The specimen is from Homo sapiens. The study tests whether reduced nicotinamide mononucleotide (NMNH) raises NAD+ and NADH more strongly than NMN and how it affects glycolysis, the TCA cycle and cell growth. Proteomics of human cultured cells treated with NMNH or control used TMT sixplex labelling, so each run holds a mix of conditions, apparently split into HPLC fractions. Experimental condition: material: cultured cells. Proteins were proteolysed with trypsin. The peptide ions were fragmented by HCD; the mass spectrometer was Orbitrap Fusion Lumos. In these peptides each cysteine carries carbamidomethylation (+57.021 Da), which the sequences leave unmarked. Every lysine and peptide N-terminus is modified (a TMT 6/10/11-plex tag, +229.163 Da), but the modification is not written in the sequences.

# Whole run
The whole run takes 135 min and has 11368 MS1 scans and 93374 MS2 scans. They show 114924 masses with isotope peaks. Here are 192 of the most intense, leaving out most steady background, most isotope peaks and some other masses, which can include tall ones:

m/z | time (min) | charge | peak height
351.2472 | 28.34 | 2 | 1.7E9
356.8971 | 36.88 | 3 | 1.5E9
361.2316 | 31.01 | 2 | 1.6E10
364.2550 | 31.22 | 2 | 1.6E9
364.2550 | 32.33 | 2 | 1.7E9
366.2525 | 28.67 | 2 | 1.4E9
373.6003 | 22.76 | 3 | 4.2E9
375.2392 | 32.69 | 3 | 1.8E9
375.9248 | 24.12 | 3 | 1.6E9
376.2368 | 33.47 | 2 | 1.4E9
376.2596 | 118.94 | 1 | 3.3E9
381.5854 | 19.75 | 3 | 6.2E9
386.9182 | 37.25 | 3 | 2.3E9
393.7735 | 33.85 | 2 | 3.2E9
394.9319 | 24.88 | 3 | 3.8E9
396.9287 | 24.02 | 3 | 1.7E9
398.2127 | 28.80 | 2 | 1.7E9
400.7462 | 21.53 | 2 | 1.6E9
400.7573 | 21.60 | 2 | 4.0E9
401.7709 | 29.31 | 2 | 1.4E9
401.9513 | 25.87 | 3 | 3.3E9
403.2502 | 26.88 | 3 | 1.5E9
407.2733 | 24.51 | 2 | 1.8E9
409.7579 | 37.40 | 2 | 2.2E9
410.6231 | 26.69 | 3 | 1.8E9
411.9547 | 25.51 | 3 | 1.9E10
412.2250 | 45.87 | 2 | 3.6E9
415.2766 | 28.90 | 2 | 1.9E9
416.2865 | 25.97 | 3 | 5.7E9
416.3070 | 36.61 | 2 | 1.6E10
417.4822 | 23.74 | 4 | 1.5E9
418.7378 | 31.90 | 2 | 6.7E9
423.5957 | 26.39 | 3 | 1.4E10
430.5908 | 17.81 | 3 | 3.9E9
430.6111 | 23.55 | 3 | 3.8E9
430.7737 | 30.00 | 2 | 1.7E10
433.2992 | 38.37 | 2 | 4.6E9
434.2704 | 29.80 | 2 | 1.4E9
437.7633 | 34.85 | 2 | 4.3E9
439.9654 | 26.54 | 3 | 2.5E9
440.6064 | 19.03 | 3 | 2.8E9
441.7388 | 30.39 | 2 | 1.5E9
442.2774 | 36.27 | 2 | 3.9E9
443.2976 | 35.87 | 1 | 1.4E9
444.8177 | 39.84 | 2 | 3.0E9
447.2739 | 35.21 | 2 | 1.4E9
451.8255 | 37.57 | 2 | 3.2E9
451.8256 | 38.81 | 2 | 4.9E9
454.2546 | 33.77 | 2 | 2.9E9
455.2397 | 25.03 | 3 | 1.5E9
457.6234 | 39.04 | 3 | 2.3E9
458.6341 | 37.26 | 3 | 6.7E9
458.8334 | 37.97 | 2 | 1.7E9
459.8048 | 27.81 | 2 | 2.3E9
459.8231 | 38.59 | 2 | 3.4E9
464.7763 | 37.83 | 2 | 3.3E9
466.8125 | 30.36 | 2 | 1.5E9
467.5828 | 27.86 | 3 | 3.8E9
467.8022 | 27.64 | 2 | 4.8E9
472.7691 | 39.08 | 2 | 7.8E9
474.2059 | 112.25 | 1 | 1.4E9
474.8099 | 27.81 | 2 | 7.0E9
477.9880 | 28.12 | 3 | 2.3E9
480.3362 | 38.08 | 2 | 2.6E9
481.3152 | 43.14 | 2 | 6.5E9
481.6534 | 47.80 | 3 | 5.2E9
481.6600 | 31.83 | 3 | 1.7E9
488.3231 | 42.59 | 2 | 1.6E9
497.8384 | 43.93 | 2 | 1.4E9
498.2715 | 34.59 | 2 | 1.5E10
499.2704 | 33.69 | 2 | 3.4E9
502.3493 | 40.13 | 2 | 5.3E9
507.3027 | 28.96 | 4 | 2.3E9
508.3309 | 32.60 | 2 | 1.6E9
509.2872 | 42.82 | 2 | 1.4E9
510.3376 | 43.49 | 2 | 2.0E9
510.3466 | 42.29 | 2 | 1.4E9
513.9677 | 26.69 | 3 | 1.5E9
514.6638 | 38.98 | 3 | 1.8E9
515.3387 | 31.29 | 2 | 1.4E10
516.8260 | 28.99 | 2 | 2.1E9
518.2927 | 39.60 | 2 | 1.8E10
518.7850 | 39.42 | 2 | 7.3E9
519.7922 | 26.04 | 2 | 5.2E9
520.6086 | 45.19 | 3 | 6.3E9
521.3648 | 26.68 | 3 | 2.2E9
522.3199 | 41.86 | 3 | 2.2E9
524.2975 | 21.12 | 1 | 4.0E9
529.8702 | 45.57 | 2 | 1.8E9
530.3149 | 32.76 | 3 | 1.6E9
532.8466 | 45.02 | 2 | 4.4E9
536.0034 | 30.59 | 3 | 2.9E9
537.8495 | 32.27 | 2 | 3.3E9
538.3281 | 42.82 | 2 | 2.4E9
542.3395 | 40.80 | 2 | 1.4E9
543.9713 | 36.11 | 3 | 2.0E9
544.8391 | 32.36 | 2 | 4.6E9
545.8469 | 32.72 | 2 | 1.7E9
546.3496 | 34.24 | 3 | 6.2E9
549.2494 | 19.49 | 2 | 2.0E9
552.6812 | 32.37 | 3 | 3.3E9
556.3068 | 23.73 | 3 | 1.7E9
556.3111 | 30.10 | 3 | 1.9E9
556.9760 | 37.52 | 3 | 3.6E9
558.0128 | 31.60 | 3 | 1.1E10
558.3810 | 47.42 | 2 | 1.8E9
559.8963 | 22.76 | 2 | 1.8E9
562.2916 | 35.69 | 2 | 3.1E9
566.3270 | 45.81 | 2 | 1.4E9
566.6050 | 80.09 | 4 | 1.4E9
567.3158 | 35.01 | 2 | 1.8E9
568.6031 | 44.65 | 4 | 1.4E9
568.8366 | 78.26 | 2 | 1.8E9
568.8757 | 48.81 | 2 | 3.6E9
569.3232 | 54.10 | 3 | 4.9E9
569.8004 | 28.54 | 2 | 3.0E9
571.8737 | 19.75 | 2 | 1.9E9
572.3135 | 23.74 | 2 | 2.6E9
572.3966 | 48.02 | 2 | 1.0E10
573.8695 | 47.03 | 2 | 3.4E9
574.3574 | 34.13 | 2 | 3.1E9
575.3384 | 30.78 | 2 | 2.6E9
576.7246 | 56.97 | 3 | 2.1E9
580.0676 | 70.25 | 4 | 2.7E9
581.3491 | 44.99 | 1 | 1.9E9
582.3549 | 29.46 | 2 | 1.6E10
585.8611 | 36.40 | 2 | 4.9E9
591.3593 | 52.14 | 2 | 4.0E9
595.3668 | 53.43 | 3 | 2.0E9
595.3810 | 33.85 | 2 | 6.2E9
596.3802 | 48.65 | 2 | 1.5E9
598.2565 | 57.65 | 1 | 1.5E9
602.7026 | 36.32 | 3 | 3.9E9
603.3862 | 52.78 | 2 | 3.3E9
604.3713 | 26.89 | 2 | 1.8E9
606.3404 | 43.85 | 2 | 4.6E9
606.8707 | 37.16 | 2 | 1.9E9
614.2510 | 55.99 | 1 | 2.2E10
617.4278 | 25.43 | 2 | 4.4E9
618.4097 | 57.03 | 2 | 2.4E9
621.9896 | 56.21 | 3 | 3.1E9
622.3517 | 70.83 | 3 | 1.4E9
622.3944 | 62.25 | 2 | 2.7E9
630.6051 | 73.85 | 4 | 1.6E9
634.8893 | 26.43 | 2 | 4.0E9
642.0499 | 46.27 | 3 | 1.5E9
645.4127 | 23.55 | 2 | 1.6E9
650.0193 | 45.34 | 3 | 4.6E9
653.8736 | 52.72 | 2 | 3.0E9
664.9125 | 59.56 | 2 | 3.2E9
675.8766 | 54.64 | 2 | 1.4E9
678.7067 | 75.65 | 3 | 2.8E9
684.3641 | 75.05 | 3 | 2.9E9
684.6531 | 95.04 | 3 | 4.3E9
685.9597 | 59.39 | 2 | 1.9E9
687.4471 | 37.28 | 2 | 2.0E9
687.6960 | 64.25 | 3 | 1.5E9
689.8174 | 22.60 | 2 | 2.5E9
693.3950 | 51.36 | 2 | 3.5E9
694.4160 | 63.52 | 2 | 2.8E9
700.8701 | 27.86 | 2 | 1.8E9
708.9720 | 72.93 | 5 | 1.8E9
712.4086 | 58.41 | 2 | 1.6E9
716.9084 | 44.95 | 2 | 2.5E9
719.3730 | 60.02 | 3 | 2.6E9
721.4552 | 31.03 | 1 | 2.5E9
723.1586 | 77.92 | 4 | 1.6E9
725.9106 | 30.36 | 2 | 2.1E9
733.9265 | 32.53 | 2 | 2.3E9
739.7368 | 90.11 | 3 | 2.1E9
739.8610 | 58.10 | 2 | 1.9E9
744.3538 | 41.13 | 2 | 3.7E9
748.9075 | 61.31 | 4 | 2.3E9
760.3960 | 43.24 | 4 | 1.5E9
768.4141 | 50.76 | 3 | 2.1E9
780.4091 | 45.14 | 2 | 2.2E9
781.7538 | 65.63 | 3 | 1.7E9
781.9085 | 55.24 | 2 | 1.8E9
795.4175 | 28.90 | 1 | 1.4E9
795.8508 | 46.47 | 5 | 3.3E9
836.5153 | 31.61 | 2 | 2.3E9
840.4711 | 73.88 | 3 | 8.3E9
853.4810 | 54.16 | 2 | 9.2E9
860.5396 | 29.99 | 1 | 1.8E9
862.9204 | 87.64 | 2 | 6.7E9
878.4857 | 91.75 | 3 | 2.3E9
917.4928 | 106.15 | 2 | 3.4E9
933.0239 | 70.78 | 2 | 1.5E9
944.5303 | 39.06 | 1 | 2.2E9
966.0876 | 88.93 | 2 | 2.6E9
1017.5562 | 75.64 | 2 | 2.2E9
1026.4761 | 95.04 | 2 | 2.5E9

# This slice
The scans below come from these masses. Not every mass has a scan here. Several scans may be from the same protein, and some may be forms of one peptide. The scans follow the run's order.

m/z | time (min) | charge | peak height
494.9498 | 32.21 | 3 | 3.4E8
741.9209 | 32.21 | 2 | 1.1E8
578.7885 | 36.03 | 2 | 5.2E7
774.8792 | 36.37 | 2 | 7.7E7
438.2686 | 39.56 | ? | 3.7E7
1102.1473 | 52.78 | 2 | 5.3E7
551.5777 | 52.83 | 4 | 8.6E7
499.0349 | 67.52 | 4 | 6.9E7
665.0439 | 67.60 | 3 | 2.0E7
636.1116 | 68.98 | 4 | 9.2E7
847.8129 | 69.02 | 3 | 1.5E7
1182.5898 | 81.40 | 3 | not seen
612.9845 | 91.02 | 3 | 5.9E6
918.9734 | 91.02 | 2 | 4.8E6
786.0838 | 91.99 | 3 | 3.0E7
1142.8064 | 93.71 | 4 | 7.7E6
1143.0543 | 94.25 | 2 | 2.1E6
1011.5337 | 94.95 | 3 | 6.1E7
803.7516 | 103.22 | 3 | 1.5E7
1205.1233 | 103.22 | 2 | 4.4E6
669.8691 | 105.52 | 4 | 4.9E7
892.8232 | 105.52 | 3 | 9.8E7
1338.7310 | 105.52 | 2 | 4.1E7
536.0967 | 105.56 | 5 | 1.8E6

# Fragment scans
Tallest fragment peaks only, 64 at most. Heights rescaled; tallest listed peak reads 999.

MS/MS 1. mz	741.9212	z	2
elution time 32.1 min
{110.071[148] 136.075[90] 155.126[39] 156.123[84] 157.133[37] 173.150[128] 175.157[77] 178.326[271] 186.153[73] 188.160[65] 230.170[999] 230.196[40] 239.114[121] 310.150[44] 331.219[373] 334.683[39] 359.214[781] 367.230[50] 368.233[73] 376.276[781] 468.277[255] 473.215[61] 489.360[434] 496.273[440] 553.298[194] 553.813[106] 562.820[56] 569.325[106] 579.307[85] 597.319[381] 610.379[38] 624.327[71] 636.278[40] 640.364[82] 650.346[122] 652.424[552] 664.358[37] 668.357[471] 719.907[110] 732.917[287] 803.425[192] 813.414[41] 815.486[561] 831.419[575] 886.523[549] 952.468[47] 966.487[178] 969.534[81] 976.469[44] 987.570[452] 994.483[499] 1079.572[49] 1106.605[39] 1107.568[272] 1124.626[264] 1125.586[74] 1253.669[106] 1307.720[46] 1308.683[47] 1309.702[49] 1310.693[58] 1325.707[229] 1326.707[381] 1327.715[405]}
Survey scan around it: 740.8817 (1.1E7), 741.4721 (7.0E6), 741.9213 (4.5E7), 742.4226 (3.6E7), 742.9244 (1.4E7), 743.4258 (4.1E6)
Identified fragments:
y1 +K 376.276
y2 +I 489.360
y3 +Y 652.424
y4 +Y 815.486
y5 +A 886.523
y6 +T 987.570
y7 +H 1124.626
y7++ 562.820
b1 +E 359.214
b2 +H 496.273
b3 +T 597.319
b4 +A 668.357
b4++ 334.683
b5 +Y 831.419
b6 +Y 994.483
b7 +I 1107.568
y7-H2O++ 553.813
b3-H2O 579.307
b4-H2O 650.346
b5-H2O 813.414
b6-H2O 976.469
a1 331.219
a2 468.277
a3 569.325
a4 640.364
a5 803.425
a6 966.487
a7 1079.572
precursor-H2O++ 732.917
internal HT 239.114
internal HTA 310.150
internal HTAY 473.215
immonium H 110.071
immonium Y 136.075
intact tag 230.170
Candidate peptides: {"EHTAYYIK": "99%"}
Protein: Cytochrome b-c1 complex subunit 1, mitochondrial (UQCRC1, P31930)

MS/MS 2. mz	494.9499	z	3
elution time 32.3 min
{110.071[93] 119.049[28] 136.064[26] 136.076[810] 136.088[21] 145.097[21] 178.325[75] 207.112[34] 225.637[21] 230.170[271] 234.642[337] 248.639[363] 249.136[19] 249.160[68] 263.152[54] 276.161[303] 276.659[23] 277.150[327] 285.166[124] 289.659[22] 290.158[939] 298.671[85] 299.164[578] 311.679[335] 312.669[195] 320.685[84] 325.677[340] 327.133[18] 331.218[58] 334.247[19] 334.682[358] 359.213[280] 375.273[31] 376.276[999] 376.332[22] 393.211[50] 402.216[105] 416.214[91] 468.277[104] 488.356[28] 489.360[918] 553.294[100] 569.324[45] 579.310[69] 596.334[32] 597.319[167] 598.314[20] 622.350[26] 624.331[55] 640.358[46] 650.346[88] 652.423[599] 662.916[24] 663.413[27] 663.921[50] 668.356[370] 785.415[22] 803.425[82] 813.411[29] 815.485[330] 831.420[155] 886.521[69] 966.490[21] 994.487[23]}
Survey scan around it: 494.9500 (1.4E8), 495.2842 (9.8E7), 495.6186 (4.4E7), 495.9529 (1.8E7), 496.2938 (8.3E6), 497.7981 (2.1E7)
Same neutral mass as scan 1, at another charge and at about the same time. Shared peaks include scan 1's b4++, b5, b6, y1, y2, y3, y4 and y5.
Identified fragments:
y1 +K 376.276
y2 +I 489.360
y3 +Y 652.423
y4 +Y 815.485
y5 +A 886.521
b1 +E 359.213
b2++ +H 248.639
b3 +T 597.319
b3++ 299.164
b4 +A 668.356
b4++ 334.682
b5 +Y 831.420
b5++ 416.214
b6 +Y 994.487
b3-H2O 579.310
b3-H2O++ 290.158
b4-H2O 650.346
b4-H2O++ 325.677
b5-H2O 813.411
a1 331.218
a2 468.277
a3 569.324
a4 640.358
a5 803.425
a6 966.490
internal YY 327.133
immonium H 110.071
immonium Y 136.076
intact tag 230.170
Candidate peptides: {"EHTAYYIK": "99%"}
Protein: Cytochrome b-c1 complex subunit 1, mitochondrial (UQCRC1, P31930)

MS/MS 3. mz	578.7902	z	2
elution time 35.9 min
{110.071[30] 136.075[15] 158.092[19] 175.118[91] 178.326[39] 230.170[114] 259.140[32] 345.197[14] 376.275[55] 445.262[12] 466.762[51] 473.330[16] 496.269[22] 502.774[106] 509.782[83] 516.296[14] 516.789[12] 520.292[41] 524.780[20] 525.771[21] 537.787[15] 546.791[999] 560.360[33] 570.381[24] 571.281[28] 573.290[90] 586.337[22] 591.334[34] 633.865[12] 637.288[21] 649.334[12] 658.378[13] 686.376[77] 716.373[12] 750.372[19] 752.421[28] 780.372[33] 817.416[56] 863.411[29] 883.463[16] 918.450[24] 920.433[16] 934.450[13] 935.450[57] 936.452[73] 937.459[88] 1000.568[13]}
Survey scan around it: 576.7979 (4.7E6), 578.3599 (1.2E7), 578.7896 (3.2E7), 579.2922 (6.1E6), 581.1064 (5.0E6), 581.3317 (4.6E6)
Identified fragments:
y1 +R 175.118
y4 +IMT 520.292
y5 +E 649.334
y6 +M 780.372
b3 +M[Oxidation]ME 637.288
b4 +I 750.372
y1-NH3 158.092
y2-NH3 259.140
b3-CH4SO 573.290
b4-CH4SO 686.376
b5-CH4SO 817.416
precursor-CH4SO++ 546.791
intact tag 230.170
Candidate peptides: {"M[Oxidation]MEIMTR": "85%"}
Protein: Small ribosomal subunit protein eS1 (RPS3A, P61247)

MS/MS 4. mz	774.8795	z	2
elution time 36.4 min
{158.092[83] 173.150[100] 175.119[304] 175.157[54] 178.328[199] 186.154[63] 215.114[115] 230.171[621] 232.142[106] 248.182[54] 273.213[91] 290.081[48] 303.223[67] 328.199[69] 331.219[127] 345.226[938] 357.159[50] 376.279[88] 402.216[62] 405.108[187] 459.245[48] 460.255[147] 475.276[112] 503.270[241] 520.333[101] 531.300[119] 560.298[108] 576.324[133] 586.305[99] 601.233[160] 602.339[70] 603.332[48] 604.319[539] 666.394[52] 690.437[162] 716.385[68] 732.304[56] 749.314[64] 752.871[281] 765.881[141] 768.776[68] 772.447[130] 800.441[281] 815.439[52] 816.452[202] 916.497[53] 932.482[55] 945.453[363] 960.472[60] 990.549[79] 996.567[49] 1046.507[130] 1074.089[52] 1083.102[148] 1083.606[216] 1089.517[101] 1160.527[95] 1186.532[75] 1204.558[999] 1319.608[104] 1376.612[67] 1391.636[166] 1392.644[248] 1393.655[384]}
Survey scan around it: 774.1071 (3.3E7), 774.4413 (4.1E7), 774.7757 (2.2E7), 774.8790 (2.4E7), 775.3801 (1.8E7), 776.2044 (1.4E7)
Identified fragments:
y1 +R 175.119
y2 +G 232.142
y3 +I 345.226
y4 +D 460.255
y8 945.453
y9 +T 1046.507
b2 +DG 402.216
b3 +T 503.270
b4 +T 604.319
b6 +PV 800.441
b7 +C 960.472
b8 +E 1089.517
b9 +D 1204.558
y1-NH3 158.092
y2-NH3 215.114
y3-NH3 328.199
y6-NH3 732.304
b4-H2O 586.305
b9-H2O 1186.532
a3 475.276
a4 576.324
a6 772.447
a7 932.482
precursor-H2O++ 765.881
internal CE 290.081
internal PVC 357.159
internal CED 405.108
internal PVCED 601.233
intact tag 230.171
Candidate peptides: {"DGTTPVCEDIGR": "99%"}
Protein: Cytochrome b-c1 complex subunit 1, mitochondrial (UQCRC1, P31930)

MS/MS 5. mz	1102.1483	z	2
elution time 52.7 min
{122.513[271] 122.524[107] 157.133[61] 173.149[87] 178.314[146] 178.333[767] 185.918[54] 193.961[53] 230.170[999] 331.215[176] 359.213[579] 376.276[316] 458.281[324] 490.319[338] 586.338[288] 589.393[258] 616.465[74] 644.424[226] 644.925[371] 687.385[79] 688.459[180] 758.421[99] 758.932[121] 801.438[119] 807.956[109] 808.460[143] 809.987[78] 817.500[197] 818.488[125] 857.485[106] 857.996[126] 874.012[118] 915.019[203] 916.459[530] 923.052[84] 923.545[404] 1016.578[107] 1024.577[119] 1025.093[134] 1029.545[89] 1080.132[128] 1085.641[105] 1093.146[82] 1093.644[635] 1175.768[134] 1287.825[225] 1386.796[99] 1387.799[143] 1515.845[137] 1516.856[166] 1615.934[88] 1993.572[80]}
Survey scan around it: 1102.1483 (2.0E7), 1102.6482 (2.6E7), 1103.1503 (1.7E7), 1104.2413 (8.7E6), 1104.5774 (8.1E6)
Identified fragments:
y1 +K 376.276
y2 +N 490.319
y3 +V 589.393
y4 +V 688.459
y5 +E 817.500
y7 +LK 1287.825
y7++ 644.424
y12++ 923.052
b1 +E 359.213
b2 +V 458.281
b3 +Q 586.338
b4 +T 687.385
b5 +N 801.438
b6 +D 916.459
b7 +L 1029.545
b8 +K 1386.796
b9 +E 1515.845
b9++ 758.421
b10++ +V 807.956
b11++ +V 857.485
a1 331.215
precursor-H2O++ 1093.146
precursor-NH3++ 1093.644
intact tag 230.170
b10++ 13C 808.460
b8 13C 1387.799
b9 13C 1516.856
Candidate peptides: {"EVQTNDLKEVVNK": "99%"}
Protein: Small ribosomal subunit protein eS1 (RPS3A, P61247)

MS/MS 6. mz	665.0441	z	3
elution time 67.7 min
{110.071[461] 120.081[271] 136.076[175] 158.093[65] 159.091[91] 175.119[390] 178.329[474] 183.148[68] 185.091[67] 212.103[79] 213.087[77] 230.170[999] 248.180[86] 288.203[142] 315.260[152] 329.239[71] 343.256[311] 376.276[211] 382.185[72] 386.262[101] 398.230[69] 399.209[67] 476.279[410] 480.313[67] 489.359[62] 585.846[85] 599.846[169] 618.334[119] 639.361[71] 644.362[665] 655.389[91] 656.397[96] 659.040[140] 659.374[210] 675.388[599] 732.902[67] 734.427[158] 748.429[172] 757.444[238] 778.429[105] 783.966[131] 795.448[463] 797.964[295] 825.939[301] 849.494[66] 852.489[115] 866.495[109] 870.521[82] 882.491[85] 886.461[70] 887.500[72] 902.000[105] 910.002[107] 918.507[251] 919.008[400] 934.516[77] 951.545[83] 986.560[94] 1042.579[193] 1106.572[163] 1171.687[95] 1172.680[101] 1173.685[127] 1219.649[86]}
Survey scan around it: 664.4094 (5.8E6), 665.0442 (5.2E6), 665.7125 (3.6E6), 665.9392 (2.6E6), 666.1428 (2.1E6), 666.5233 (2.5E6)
Identified fragments:
y1 +R 175.119
y3 +HS 399.209
y7 795.448
y7++ 398.230
y8 +R 951.545
y8++ 476.279
y12++ 675.388
y13++ +D 732.902
y14++ +W 825.939
b1 +I 343.256
b3 +WD 644.362
b4 +I 757.444
b5 +L 870.521
b7 +GD 1042.579
b8++ +R 599.846
b11++ +PSL 748.429
b12++ +V 797.964
b13++ +H 866.495
b14++ +S 910.002
y1-NH3 158.093
y3-NH3 382.185
y7-NH3 778.429
y8-NH3 934.516
y10-NH3 1106.572
y11-NH3 1219.649
b9-H2O++ 639.361
a1 315.260
precursor-H2O+++ 659.040
precursor-NH3+++ 659.374
internal PS 185.091
immonium H 110.071
immonium W 159.091
intact tag 230.170
Candidate peptides: {"IWDILGDRPSLVHSR": "99%"}
Protein: Periodic tryptophan protein 1 homolog (PWP1, Q13610)

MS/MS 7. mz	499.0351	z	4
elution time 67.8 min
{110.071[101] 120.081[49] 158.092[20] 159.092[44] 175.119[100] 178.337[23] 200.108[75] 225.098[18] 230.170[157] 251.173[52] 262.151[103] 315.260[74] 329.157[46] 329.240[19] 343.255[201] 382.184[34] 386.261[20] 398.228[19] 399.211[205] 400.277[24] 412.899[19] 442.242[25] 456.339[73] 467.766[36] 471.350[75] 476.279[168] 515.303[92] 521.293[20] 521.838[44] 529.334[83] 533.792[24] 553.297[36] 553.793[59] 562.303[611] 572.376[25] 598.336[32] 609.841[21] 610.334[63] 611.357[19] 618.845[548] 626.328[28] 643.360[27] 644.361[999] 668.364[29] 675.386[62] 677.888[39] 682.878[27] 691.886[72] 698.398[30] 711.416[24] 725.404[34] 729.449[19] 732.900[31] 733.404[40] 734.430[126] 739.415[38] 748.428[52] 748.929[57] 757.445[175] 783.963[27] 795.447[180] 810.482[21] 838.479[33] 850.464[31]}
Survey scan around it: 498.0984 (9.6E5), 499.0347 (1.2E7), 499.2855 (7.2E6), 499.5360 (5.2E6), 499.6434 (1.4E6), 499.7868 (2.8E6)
Same neutral mass as scan 6, at another charge and at about the same time. Recurring here: scan 6's b11++, y1, y3, y7, y7++, y8++, y12++ and y13++.
Identified fragments:
y1 +R 175.119
y2 +S 262.151
y3 +H 399.211
y3++ 200.108
y5 +LV 611.357
y6 +S 698.398
y7 +P 795.447
y7++ 398.228
y8++ +R 476.279
y9++ +D 533.792
y10++ +G 562.303
y11++ +L 618.845
y11+++ 412.899
y12++ +I 675.386
y13++ +D 732.900
b1 +I 343.255
b2 +W 529.334
b3 +D 644.361
b4 +I 757.445
b10++ 691.886
b11++ +L 748.428
y1-NH3 158.092
y3-NH3 382.184
y8-NH3++ 467.766
y10-H2O++ 553.297
y10-NH3++ 553.793
y11-H2O++ 609.841
y11-NH3++ 610.334
b10-H2O++ 682.878
a1 315.260
a4 729.449
internal HS 225.098
internal GDR 329.157
internal LGDR 442.242
immonium H 110.071
immonium W 159.092
intact tag 230.170
y13++ 13C 733.404
b11++ 13C 748.929
Candidate peptides: {"IWDILGDRPSLVHSR": "99%"}
Protein: Periodic tryptophan protein 1 homolog (PWP1, Q13610)

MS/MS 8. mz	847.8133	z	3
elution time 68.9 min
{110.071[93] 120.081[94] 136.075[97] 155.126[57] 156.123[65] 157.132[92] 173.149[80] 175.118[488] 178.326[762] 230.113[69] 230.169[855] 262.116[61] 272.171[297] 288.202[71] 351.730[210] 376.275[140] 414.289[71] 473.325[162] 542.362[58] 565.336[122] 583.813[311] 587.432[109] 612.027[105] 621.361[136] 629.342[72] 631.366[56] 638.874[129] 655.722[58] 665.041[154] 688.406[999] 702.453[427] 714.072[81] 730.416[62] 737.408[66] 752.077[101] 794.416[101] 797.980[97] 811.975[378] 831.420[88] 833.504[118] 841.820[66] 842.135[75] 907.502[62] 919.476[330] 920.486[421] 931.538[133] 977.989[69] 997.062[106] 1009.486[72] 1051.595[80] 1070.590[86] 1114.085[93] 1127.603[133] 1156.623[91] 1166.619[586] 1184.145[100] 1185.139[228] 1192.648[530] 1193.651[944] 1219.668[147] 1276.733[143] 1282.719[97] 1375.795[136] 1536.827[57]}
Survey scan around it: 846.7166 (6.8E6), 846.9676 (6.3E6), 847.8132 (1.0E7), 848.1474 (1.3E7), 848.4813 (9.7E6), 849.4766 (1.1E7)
Identified fragments:
y1 +R 175.118
y2 +I 288.202
y8 919.476
y9 +K 1276.733
y9++ 638.874
y10 +V 1375.795
y10++ 688.406
y13++ +WYD 920.486
y14++ +D 977.989
b1 +K 587.432
b2 +D 702.453
b2++ 351.730
b4 +WY 1051.595
b5 +D 1166.619
b5++ 583.813
b7++ +VK 811.975
b10++ +APA 931.538
b11++ +M 997.062
b12++ +F 1070.590
b13++ +N 1127.603
b14++ +I 1184.145
y7-NH3 831.420
y11-NH3++ 737.408
precursor-NH3+++ 842.135
internal FN 262.116
immonium F 120.081
immonium Y 136.075
intact tag 230.169
Candidate peptides: {"KDWYDVKAPAMFNIR": "99%"}
Protein: Small ribosomal subunit protein eS1 (RPS3A, P61247)

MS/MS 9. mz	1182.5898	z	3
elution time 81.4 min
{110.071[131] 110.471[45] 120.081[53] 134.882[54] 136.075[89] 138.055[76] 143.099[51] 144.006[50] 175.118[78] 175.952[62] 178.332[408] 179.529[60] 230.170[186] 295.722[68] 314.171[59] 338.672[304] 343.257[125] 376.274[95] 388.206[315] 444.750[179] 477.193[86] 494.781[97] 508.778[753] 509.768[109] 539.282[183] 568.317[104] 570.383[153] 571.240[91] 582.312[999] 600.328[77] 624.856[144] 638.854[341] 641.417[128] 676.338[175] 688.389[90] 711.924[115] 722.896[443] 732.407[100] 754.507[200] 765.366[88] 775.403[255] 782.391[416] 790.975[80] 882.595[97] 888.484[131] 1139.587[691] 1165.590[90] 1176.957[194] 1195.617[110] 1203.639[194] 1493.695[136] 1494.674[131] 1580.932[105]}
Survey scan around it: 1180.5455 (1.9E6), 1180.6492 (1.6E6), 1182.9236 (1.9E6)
Identified fragments: none made
Candidate peptides: none found

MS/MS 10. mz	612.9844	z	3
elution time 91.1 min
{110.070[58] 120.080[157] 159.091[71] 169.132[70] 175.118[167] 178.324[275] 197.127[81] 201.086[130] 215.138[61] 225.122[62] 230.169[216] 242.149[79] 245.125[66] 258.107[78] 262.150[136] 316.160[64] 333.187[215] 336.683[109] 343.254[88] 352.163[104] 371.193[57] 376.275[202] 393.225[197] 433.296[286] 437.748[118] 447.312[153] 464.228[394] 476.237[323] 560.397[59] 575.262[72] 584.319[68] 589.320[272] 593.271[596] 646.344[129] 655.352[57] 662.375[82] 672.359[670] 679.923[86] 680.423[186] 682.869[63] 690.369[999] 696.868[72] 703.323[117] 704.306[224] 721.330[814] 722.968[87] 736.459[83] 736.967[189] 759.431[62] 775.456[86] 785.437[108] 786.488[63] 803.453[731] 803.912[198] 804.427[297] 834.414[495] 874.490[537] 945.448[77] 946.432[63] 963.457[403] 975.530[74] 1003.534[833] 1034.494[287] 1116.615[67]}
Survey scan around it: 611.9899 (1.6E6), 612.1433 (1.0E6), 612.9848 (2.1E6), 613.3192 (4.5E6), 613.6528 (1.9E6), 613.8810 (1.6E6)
Identified fragments:
y1 +R 175.118
y2 +S 262.150
y3 +A 333.187
y4 +M 464.228
y5 +E 593.271
y6 +Q 721.330
y7 +L 834.414
y8 +E 963.457
y9 +A 1034.494
b2 +MD 476.237
b3 +L 589.320
b4 +T 690.369
b5 +L 803.453
b6 +A 874.490
b7 +E 1003.534
b8 +L 1116.615
y2-NH3 245.125
y3-NH3 316.160
y5-H2O 575.262
y6-H2O 703.323
y6-NH3 704.306
y6-H2O++ 352.163
y8-H2O 945.448
y8-NH3 946.432
b4-H2O 672.359
b5-H2O 785.437
a4 662.375
a5 775.456
internal LT-H2O 197.127
internal AE 201.086
internal LT 215.138
internal LQ 242.149
internal QE 258.107
internal ELQ 371.193
intact tag 230.169
Candidate peptides: {"MDLTLAELQEMASR": "99%"}
Protein: Apoptosis-stimulating of p53 protein 2 (TP53BP2, Q13625)

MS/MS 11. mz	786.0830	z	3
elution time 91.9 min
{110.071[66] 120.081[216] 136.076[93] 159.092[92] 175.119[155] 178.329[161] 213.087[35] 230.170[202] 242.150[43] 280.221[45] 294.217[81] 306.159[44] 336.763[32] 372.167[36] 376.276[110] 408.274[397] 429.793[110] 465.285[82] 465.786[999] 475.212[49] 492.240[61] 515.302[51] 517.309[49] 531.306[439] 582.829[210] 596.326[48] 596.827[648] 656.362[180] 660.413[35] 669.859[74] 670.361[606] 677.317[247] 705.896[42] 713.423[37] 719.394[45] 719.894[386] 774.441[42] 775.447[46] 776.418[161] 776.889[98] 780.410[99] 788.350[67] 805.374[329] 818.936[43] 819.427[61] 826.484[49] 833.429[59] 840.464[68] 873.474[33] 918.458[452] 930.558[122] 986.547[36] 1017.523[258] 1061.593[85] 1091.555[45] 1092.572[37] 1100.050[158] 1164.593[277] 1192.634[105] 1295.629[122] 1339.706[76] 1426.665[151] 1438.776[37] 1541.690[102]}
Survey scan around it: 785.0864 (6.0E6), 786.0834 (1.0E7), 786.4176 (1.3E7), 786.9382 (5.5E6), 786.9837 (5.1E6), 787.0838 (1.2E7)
Identified fragments:
y1 +R 175.119
y2 +M 306.159
y3 +W 492.240
y5 +GQ 677.317
y6 +Q 805.374
y7 +L 918.458
y8 +V 1017.523
y9 +F 1164.593
y10 +M 1295.629
y11 +M 1426.665
y12 +D 1541.690
b1++ +K 294.217
b3++ +ID 408.274
b4 +D 930.558
b4++ 465.786
b5 +M 1061.593
b5++ 531.306
b6 +M 1192.634
b6++ 596.827
b7 +F 1339.706
b7++ 670.361
b8 +V 1438.776
b8++ 719.894
b10++ +LQ 840.464
b14++ 1091.555
y3-NH3 475.212
y6-NH3 788.350
precursor-NH3+++ 780.410
internal LQ 242.150
internal GQW 372.167
immonium F 120.081
immonium W 159.092
intact tag 230.170
Candidate peptides: {"KIDDMMFVLQGQWMR": "99%"}
Protein: Cytochrome b-c1 complex subunit 1, mitochondrial (UQCRC1, P31930)

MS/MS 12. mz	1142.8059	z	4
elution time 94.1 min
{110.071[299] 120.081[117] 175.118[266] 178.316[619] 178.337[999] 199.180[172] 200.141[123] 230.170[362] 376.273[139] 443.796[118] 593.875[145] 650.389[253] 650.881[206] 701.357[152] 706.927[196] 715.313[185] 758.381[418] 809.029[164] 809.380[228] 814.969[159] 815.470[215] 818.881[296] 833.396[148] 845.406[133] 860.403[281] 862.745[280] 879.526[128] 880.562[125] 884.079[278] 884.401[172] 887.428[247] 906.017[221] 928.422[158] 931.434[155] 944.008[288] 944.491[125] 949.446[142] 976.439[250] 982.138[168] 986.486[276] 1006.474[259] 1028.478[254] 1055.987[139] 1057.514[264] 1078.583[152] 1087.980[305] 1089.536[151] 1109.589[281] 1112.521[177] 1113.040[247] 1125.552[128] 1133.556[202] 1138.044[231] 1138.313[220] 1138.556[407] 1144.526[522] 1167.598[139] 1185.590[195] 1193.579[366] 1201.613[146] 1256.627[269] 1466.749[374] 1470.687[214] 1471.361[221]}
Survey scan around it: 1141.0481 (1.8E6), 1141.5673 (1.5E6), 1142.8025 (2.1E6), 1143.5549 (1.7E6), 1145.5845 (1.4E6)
Identified fragments:
y1 +R 175.118
y6 701.357
y7 +G 758.381
y8 +E 887.428
y9 +V 986.486
y10 +A 1057.514
y11 +Q 1185.590
y12 +A 1256.627
y14 +PL 1466.749
b6 976.439
b14++ 949.446
b15++ +N 1006.474
b16++ +Y 1087.980
b17++ +L 1144.526
b18+++ +H 809.029
y11-H2O 1167.598
precursor-H2O++++ 1138.044
precursor-NH3++++ 1138.313
immonium H 110.071
immonium F 120.081
intact tag 230.170
precursor-NH3++++ 13C 1138.556
Candidate peptides: {"EMQENDASM[Oxidation]RDVVFNYLHATAFQGTPLAQAVEGPSENVR with an M+1 precursor": "55%", "EM[Oxidation]QENDASMRDVVFNYLHATAFQGTPLAQAVEGPSENVR with an M+1 precursor": "35%"}
Protein: Cytochrome b-c1 complex subunit 1, mitochondrial (UQCRC1, P31930)

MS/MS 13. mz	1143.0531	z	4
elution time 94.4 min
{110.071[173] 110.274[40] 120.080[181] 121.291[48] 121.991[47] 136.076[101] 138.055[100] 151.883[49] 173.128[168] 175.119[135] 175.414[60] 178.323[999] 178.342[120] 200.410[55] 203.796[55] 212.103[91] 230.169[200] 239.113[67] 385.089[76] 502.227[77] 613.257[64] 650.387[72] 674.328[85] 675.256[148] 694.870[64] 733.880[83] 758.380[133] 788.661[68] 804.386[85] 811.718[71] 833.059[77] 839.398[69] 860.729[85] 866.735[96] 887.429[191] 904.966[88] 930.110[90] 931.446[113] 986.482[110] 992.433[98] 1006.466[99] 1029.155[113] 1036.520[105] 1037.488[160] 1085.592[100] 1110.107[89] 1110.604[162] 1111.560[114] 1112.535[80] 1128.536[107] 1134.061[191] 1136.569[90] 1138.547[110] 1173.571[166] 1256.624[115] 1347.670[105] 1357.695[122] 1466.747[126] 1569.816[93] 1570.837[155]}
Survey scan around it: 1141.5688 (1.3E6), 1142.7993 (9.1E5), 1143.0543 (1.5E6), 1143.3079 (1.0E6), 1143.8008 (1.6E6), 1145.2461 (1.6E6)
Identified fragments:
y1 +R 175.119
y7 758.380
y8 +E 887.429
y9 +V 986.482
y12 +AQA 1256.624
y14 +PL 1466.747
y14++ 733.880
y20++ 1036.520
b6 992.433
b15++ 1006.466
immonium H 110.071
immonium F 120.080
immonium Y 136.076
intact tag 230.169
Candidate peptides: {"EM[Oxidation]QENDASMRDVVFNYLHATAFQGTPLAQAVEGPSENVR with an M+2 precursor": "55%"}
Protein: Cytochrome b-c1 complex subunit 1, mitochondrial (UQCRC1, P31930), if the peptide is right

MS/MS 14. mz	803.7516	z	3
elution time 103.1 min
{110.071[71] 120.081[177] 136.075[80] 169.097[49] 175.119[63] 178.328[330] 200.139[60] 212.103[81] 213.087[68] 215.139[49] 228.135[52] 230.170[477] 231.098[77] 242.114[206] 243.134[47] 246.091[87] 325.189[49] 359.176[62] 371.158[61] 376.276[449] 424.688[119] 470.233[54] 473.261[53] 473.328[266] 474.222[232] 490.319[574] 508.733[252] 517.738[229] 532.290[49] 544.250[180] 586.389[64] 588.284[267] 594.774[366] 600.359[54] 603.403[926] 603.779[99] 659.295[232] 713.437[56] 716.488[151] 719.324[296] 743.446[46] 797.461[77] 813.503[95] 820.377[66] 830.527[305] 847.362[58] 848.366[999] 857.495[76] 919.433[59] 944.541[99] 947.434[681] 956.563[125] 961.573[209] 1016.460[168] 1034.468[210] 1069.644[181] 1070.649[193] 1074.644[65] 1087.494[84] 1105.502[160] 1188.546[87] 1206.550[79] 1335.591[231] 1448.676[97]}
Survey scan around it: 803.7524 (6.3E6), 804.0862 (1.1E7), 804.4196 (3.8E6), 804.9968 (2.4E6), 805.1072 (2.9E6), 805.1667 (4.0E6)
Identified fragments:
y1 +K 376.276
y2 +N 490.319
y3 +L 603.403
y4 +I 716.488
y5 +N 830.527
y6 +M 961.573
b3 +AGD 473.261
b4 +D 588.284
b5 +M 719.324
b6 +E 848.366
b7 +V 947.434
b8 +S 1034.468
b9 +A 1105.502
b10 +T 1206.550
b11 +E 1335.591
b12 +L 1448.676
y5-NH3 813.503
y6-NH3 944.541
b8-H2O 1016.460
b9-H2O 1087.494
b10-H2O 1188.546
a6 820.377
internal NI-CO 200.139
internal TE-H2O 213.087
internal EL-CO 215.139
internal NI 228.135
internal TE 231.098
internal EL 243.134
internal MN 246.091
internal LMN 359.176
intact tag 230.170
Candidate peptides: {"AGDDMEVSATELMNILNK": "99%"}
Protein: Calpain small subunit 1 (CAPNS1, P04632)

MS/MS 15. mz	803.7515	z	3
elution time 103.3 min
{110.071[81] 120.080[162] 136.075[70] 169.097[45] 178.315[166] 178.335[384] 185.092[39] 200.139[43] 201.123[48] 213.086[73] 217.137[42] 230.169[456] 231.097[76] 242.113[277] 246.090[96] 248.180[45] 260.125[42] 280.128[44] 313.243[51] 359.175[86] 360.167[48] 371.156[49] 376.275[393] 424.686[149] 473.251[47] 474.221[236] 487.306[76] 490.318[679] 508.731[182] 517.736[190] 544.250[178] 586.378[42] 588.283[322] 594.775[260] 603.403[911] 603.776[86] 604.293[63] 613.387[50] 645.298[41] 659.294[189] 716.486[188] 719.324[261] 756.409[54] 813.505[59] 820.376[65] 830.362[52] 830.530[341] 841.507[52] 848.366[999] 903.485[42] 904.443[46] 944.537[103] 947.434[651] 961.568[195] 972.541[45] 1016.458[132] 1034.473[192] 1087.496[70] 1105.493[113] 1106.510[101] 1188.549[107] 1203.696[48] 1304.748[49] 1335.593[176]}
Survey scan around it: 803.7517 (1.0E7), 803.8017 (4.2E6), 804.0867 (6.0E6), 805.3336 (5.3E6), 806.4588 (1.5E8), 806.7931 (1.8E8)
Same precursor as scan 14 and at about the same time. Recurring here: scan 14's b9, b11, y1, y2, y3, y4, y5 and y6.
Identified fragments:
y1 +K 376.275
y2 +N 490.318
y3 +L 603.403
y4 +I 716.486
y5 +N 830.530
y6 +M 961.568
y8 +EL 1203.696
y9 +T 1304.748
b3 +AGD 473.251
b4 +D 588.283
b5 +M 719.324
b6 +E 848.366
b7 +V 947.434
b8 +S 1034.473
b9 +A 1105.493
b11 +TE 1335.593
y3-NH3 586.378
y5-NH3 813.505
y6-NH3 944.537
b6-H2O 830.362
b8-H2O 1016.458
b9-H2O 1087.496
b10-H2O 1188.549
a6 820.376
internal TE-H2O 213.086
internal TE 231.097
internal SAT-H2O 242.113
internal MN 246.090
internal SAT 260.125
internal LMN 359.175
intact tag 230.169
Candidate peptides: {"AGDDMEVSATELMNILNK": "99%"}
Protein: Calpain small subunit 1 (CAPNS1, P04632)

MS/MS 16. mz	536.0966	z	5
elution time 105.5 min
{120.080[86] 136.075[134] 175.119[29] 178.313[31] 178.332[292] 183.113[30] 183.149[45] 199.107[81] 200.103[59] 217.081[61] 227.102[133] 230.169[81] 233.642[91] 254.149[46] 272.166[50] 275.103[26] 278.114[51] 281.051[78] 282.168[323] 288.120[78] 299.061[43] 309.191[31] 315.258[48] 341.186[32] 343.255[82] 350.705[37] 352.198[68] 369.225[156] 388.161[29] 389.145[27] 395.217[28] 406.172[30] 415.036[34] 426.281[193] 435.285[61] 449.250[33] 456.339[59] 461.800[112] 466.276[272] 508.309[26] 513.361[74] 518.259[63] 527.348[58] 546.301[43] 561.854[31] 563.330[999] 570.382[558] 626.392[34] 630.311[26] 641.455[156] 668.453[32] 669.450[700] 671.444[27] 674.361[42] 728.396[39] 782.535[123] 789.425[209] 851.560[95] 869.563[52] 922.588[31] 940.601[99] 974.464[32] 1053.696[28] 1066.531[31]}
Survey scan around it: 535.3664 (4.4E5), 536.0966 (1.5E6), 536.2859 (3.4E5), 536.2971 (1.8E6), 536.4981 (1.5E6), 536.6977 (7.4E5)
Identified fragments:
y1 +R 175.119
y3 +PP 369.225
y4 +P 466.276
y4++ 233.642
y5 +P 563.330
y5++ 282.168
y7 +PE 789.425
y7++ 395.217
y9 +YN 1066.531
b1 +I 343.255
b2 +L 456.339
b3 +G 513.361
b4 +G 570.382
b5 +V 669.450
b6 +I 782.535
b7 +S 869.563
b8 +A 940.601
b9 +I 1053.696
y3-NH3 352.198
y4-NH3 449.250
y5-NH3 546.301
y6-H2O 674.361
b7-H2O 851.560
b8-H2O 922.588
a1 315.258
a5 641.455
internal PE-CO 199.107
internal AQ 200.103
internal SE 217.081
internal PE 227.102
internal YN 278.114
internal SEA 288.120
internal QYN 406.172
internal PEPPP 518.259
immonium Y 136.075
intact tag 230.169
Candidate peptides: {"ILGGVISAISEAAAQYNPEPPPPR": "99%"}
Protein: Calpain small subunit 1 (CAPNS1, P04632)

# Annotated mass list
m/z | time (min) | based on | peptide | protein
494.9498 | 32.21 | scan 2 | EHTAYYIK | UQCRC1
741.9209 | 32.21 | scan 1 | EHTAYYIK | UQCRC1
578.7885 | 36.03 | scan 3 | M[Oxidation]MEIMTR | RPS3A
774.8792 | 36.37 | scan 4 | DGTTPVCEDIGR | UQCRC1
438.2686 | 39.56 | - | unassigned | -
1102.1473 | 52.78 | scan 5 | EVQTNDLKEVVNK | RPS3A
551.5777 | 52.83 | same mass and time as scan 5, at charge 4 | EVQTNDLKEVVNK | RPS3A
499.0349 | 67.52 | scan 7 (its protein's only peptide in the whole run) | IWDILGDRPSLVHSR | PWP1 (rests on one peptide)
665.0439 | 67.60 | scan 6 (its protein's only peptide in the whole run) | IWDILGDRPSLVHSR | PWP1 (rests on one peptide)
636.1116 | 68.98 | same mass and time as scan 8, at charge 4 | KDWYDVKAPAMFNIR | RPS3A
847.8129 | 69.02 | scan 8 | KDWYDVKAPAMFNIR | RPS3A
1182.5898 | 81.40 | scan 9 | unassigned | -
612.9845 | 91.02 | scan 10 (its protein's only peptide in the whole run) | MDLTLAELQEMASR | TP53BP2 (rests on one peptide)
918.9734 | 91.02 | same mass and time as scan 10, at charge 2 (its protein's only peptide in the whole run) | MDLTLAELQEMASR | TP53BP2 (rests on one peptide)
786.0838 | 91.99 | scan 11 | KIDDMMFVLQGQWMR | UQCRC1
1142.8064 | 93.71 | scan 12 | EMQENDASM[Oxidation]RDVVFNYLHATAFQGTPLAQAVEGPSENVR with an M+1 precursor (site uncertain) | UQCRC1
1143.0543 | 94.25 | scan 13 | EM[Oxidation]QENDASMRDVVFNYLHATAFQGTPLAQAVEGPSENVR with an M+2 precursor (uncertain) | UQCRC1, if the peptide is right
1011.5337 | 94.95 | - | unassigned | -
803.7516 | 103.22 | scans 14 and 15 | AGDDMEVSATELMNILNK | CAPNS1
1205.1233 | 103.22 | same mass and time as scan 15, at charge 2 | AGDDMEVSATELMNILNK | CAPNS1
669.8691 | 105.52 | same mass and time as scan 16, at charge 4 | ILGGVISAISEAAAQYNPEPPPPR | CAPNS1
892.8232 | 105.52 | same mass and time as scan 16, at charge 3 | ILGGVISAISEAAAQYNPEPPPPR | CAPNS1
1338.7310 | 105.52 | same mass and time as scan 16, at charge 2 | ILGGVISAISEAAAQYNPEPPPPR | CAPNS1
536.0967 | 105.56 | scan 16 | ILGGVISAISEAAAQYNPEPPPPR | CAPNS1

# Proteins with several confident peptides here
- Scans 1, 2, 4, 11 and 12: 4 peptides of Cytochrome b-c1 complex subunit 1, mitochondrial (UQCRC1, P31930). These scans cover residues 127-134, 171-209, 364-378 and 404-415 of its 480 residues. Scan 13 may belong here too.
- Scans 3, 5 and 8: 3 peptides of Small ribosomal subunit protein eS1 (RPS3A, P61247). These scans cover residues 28-42 and 168-187 of its 264 residues.
- Scans 14, 15 and 16: 2 peptides of Calpain small subunit 1 (CAPNS1, P04632). These scans cover residues 61-84 and 109-126 of its 268 residues.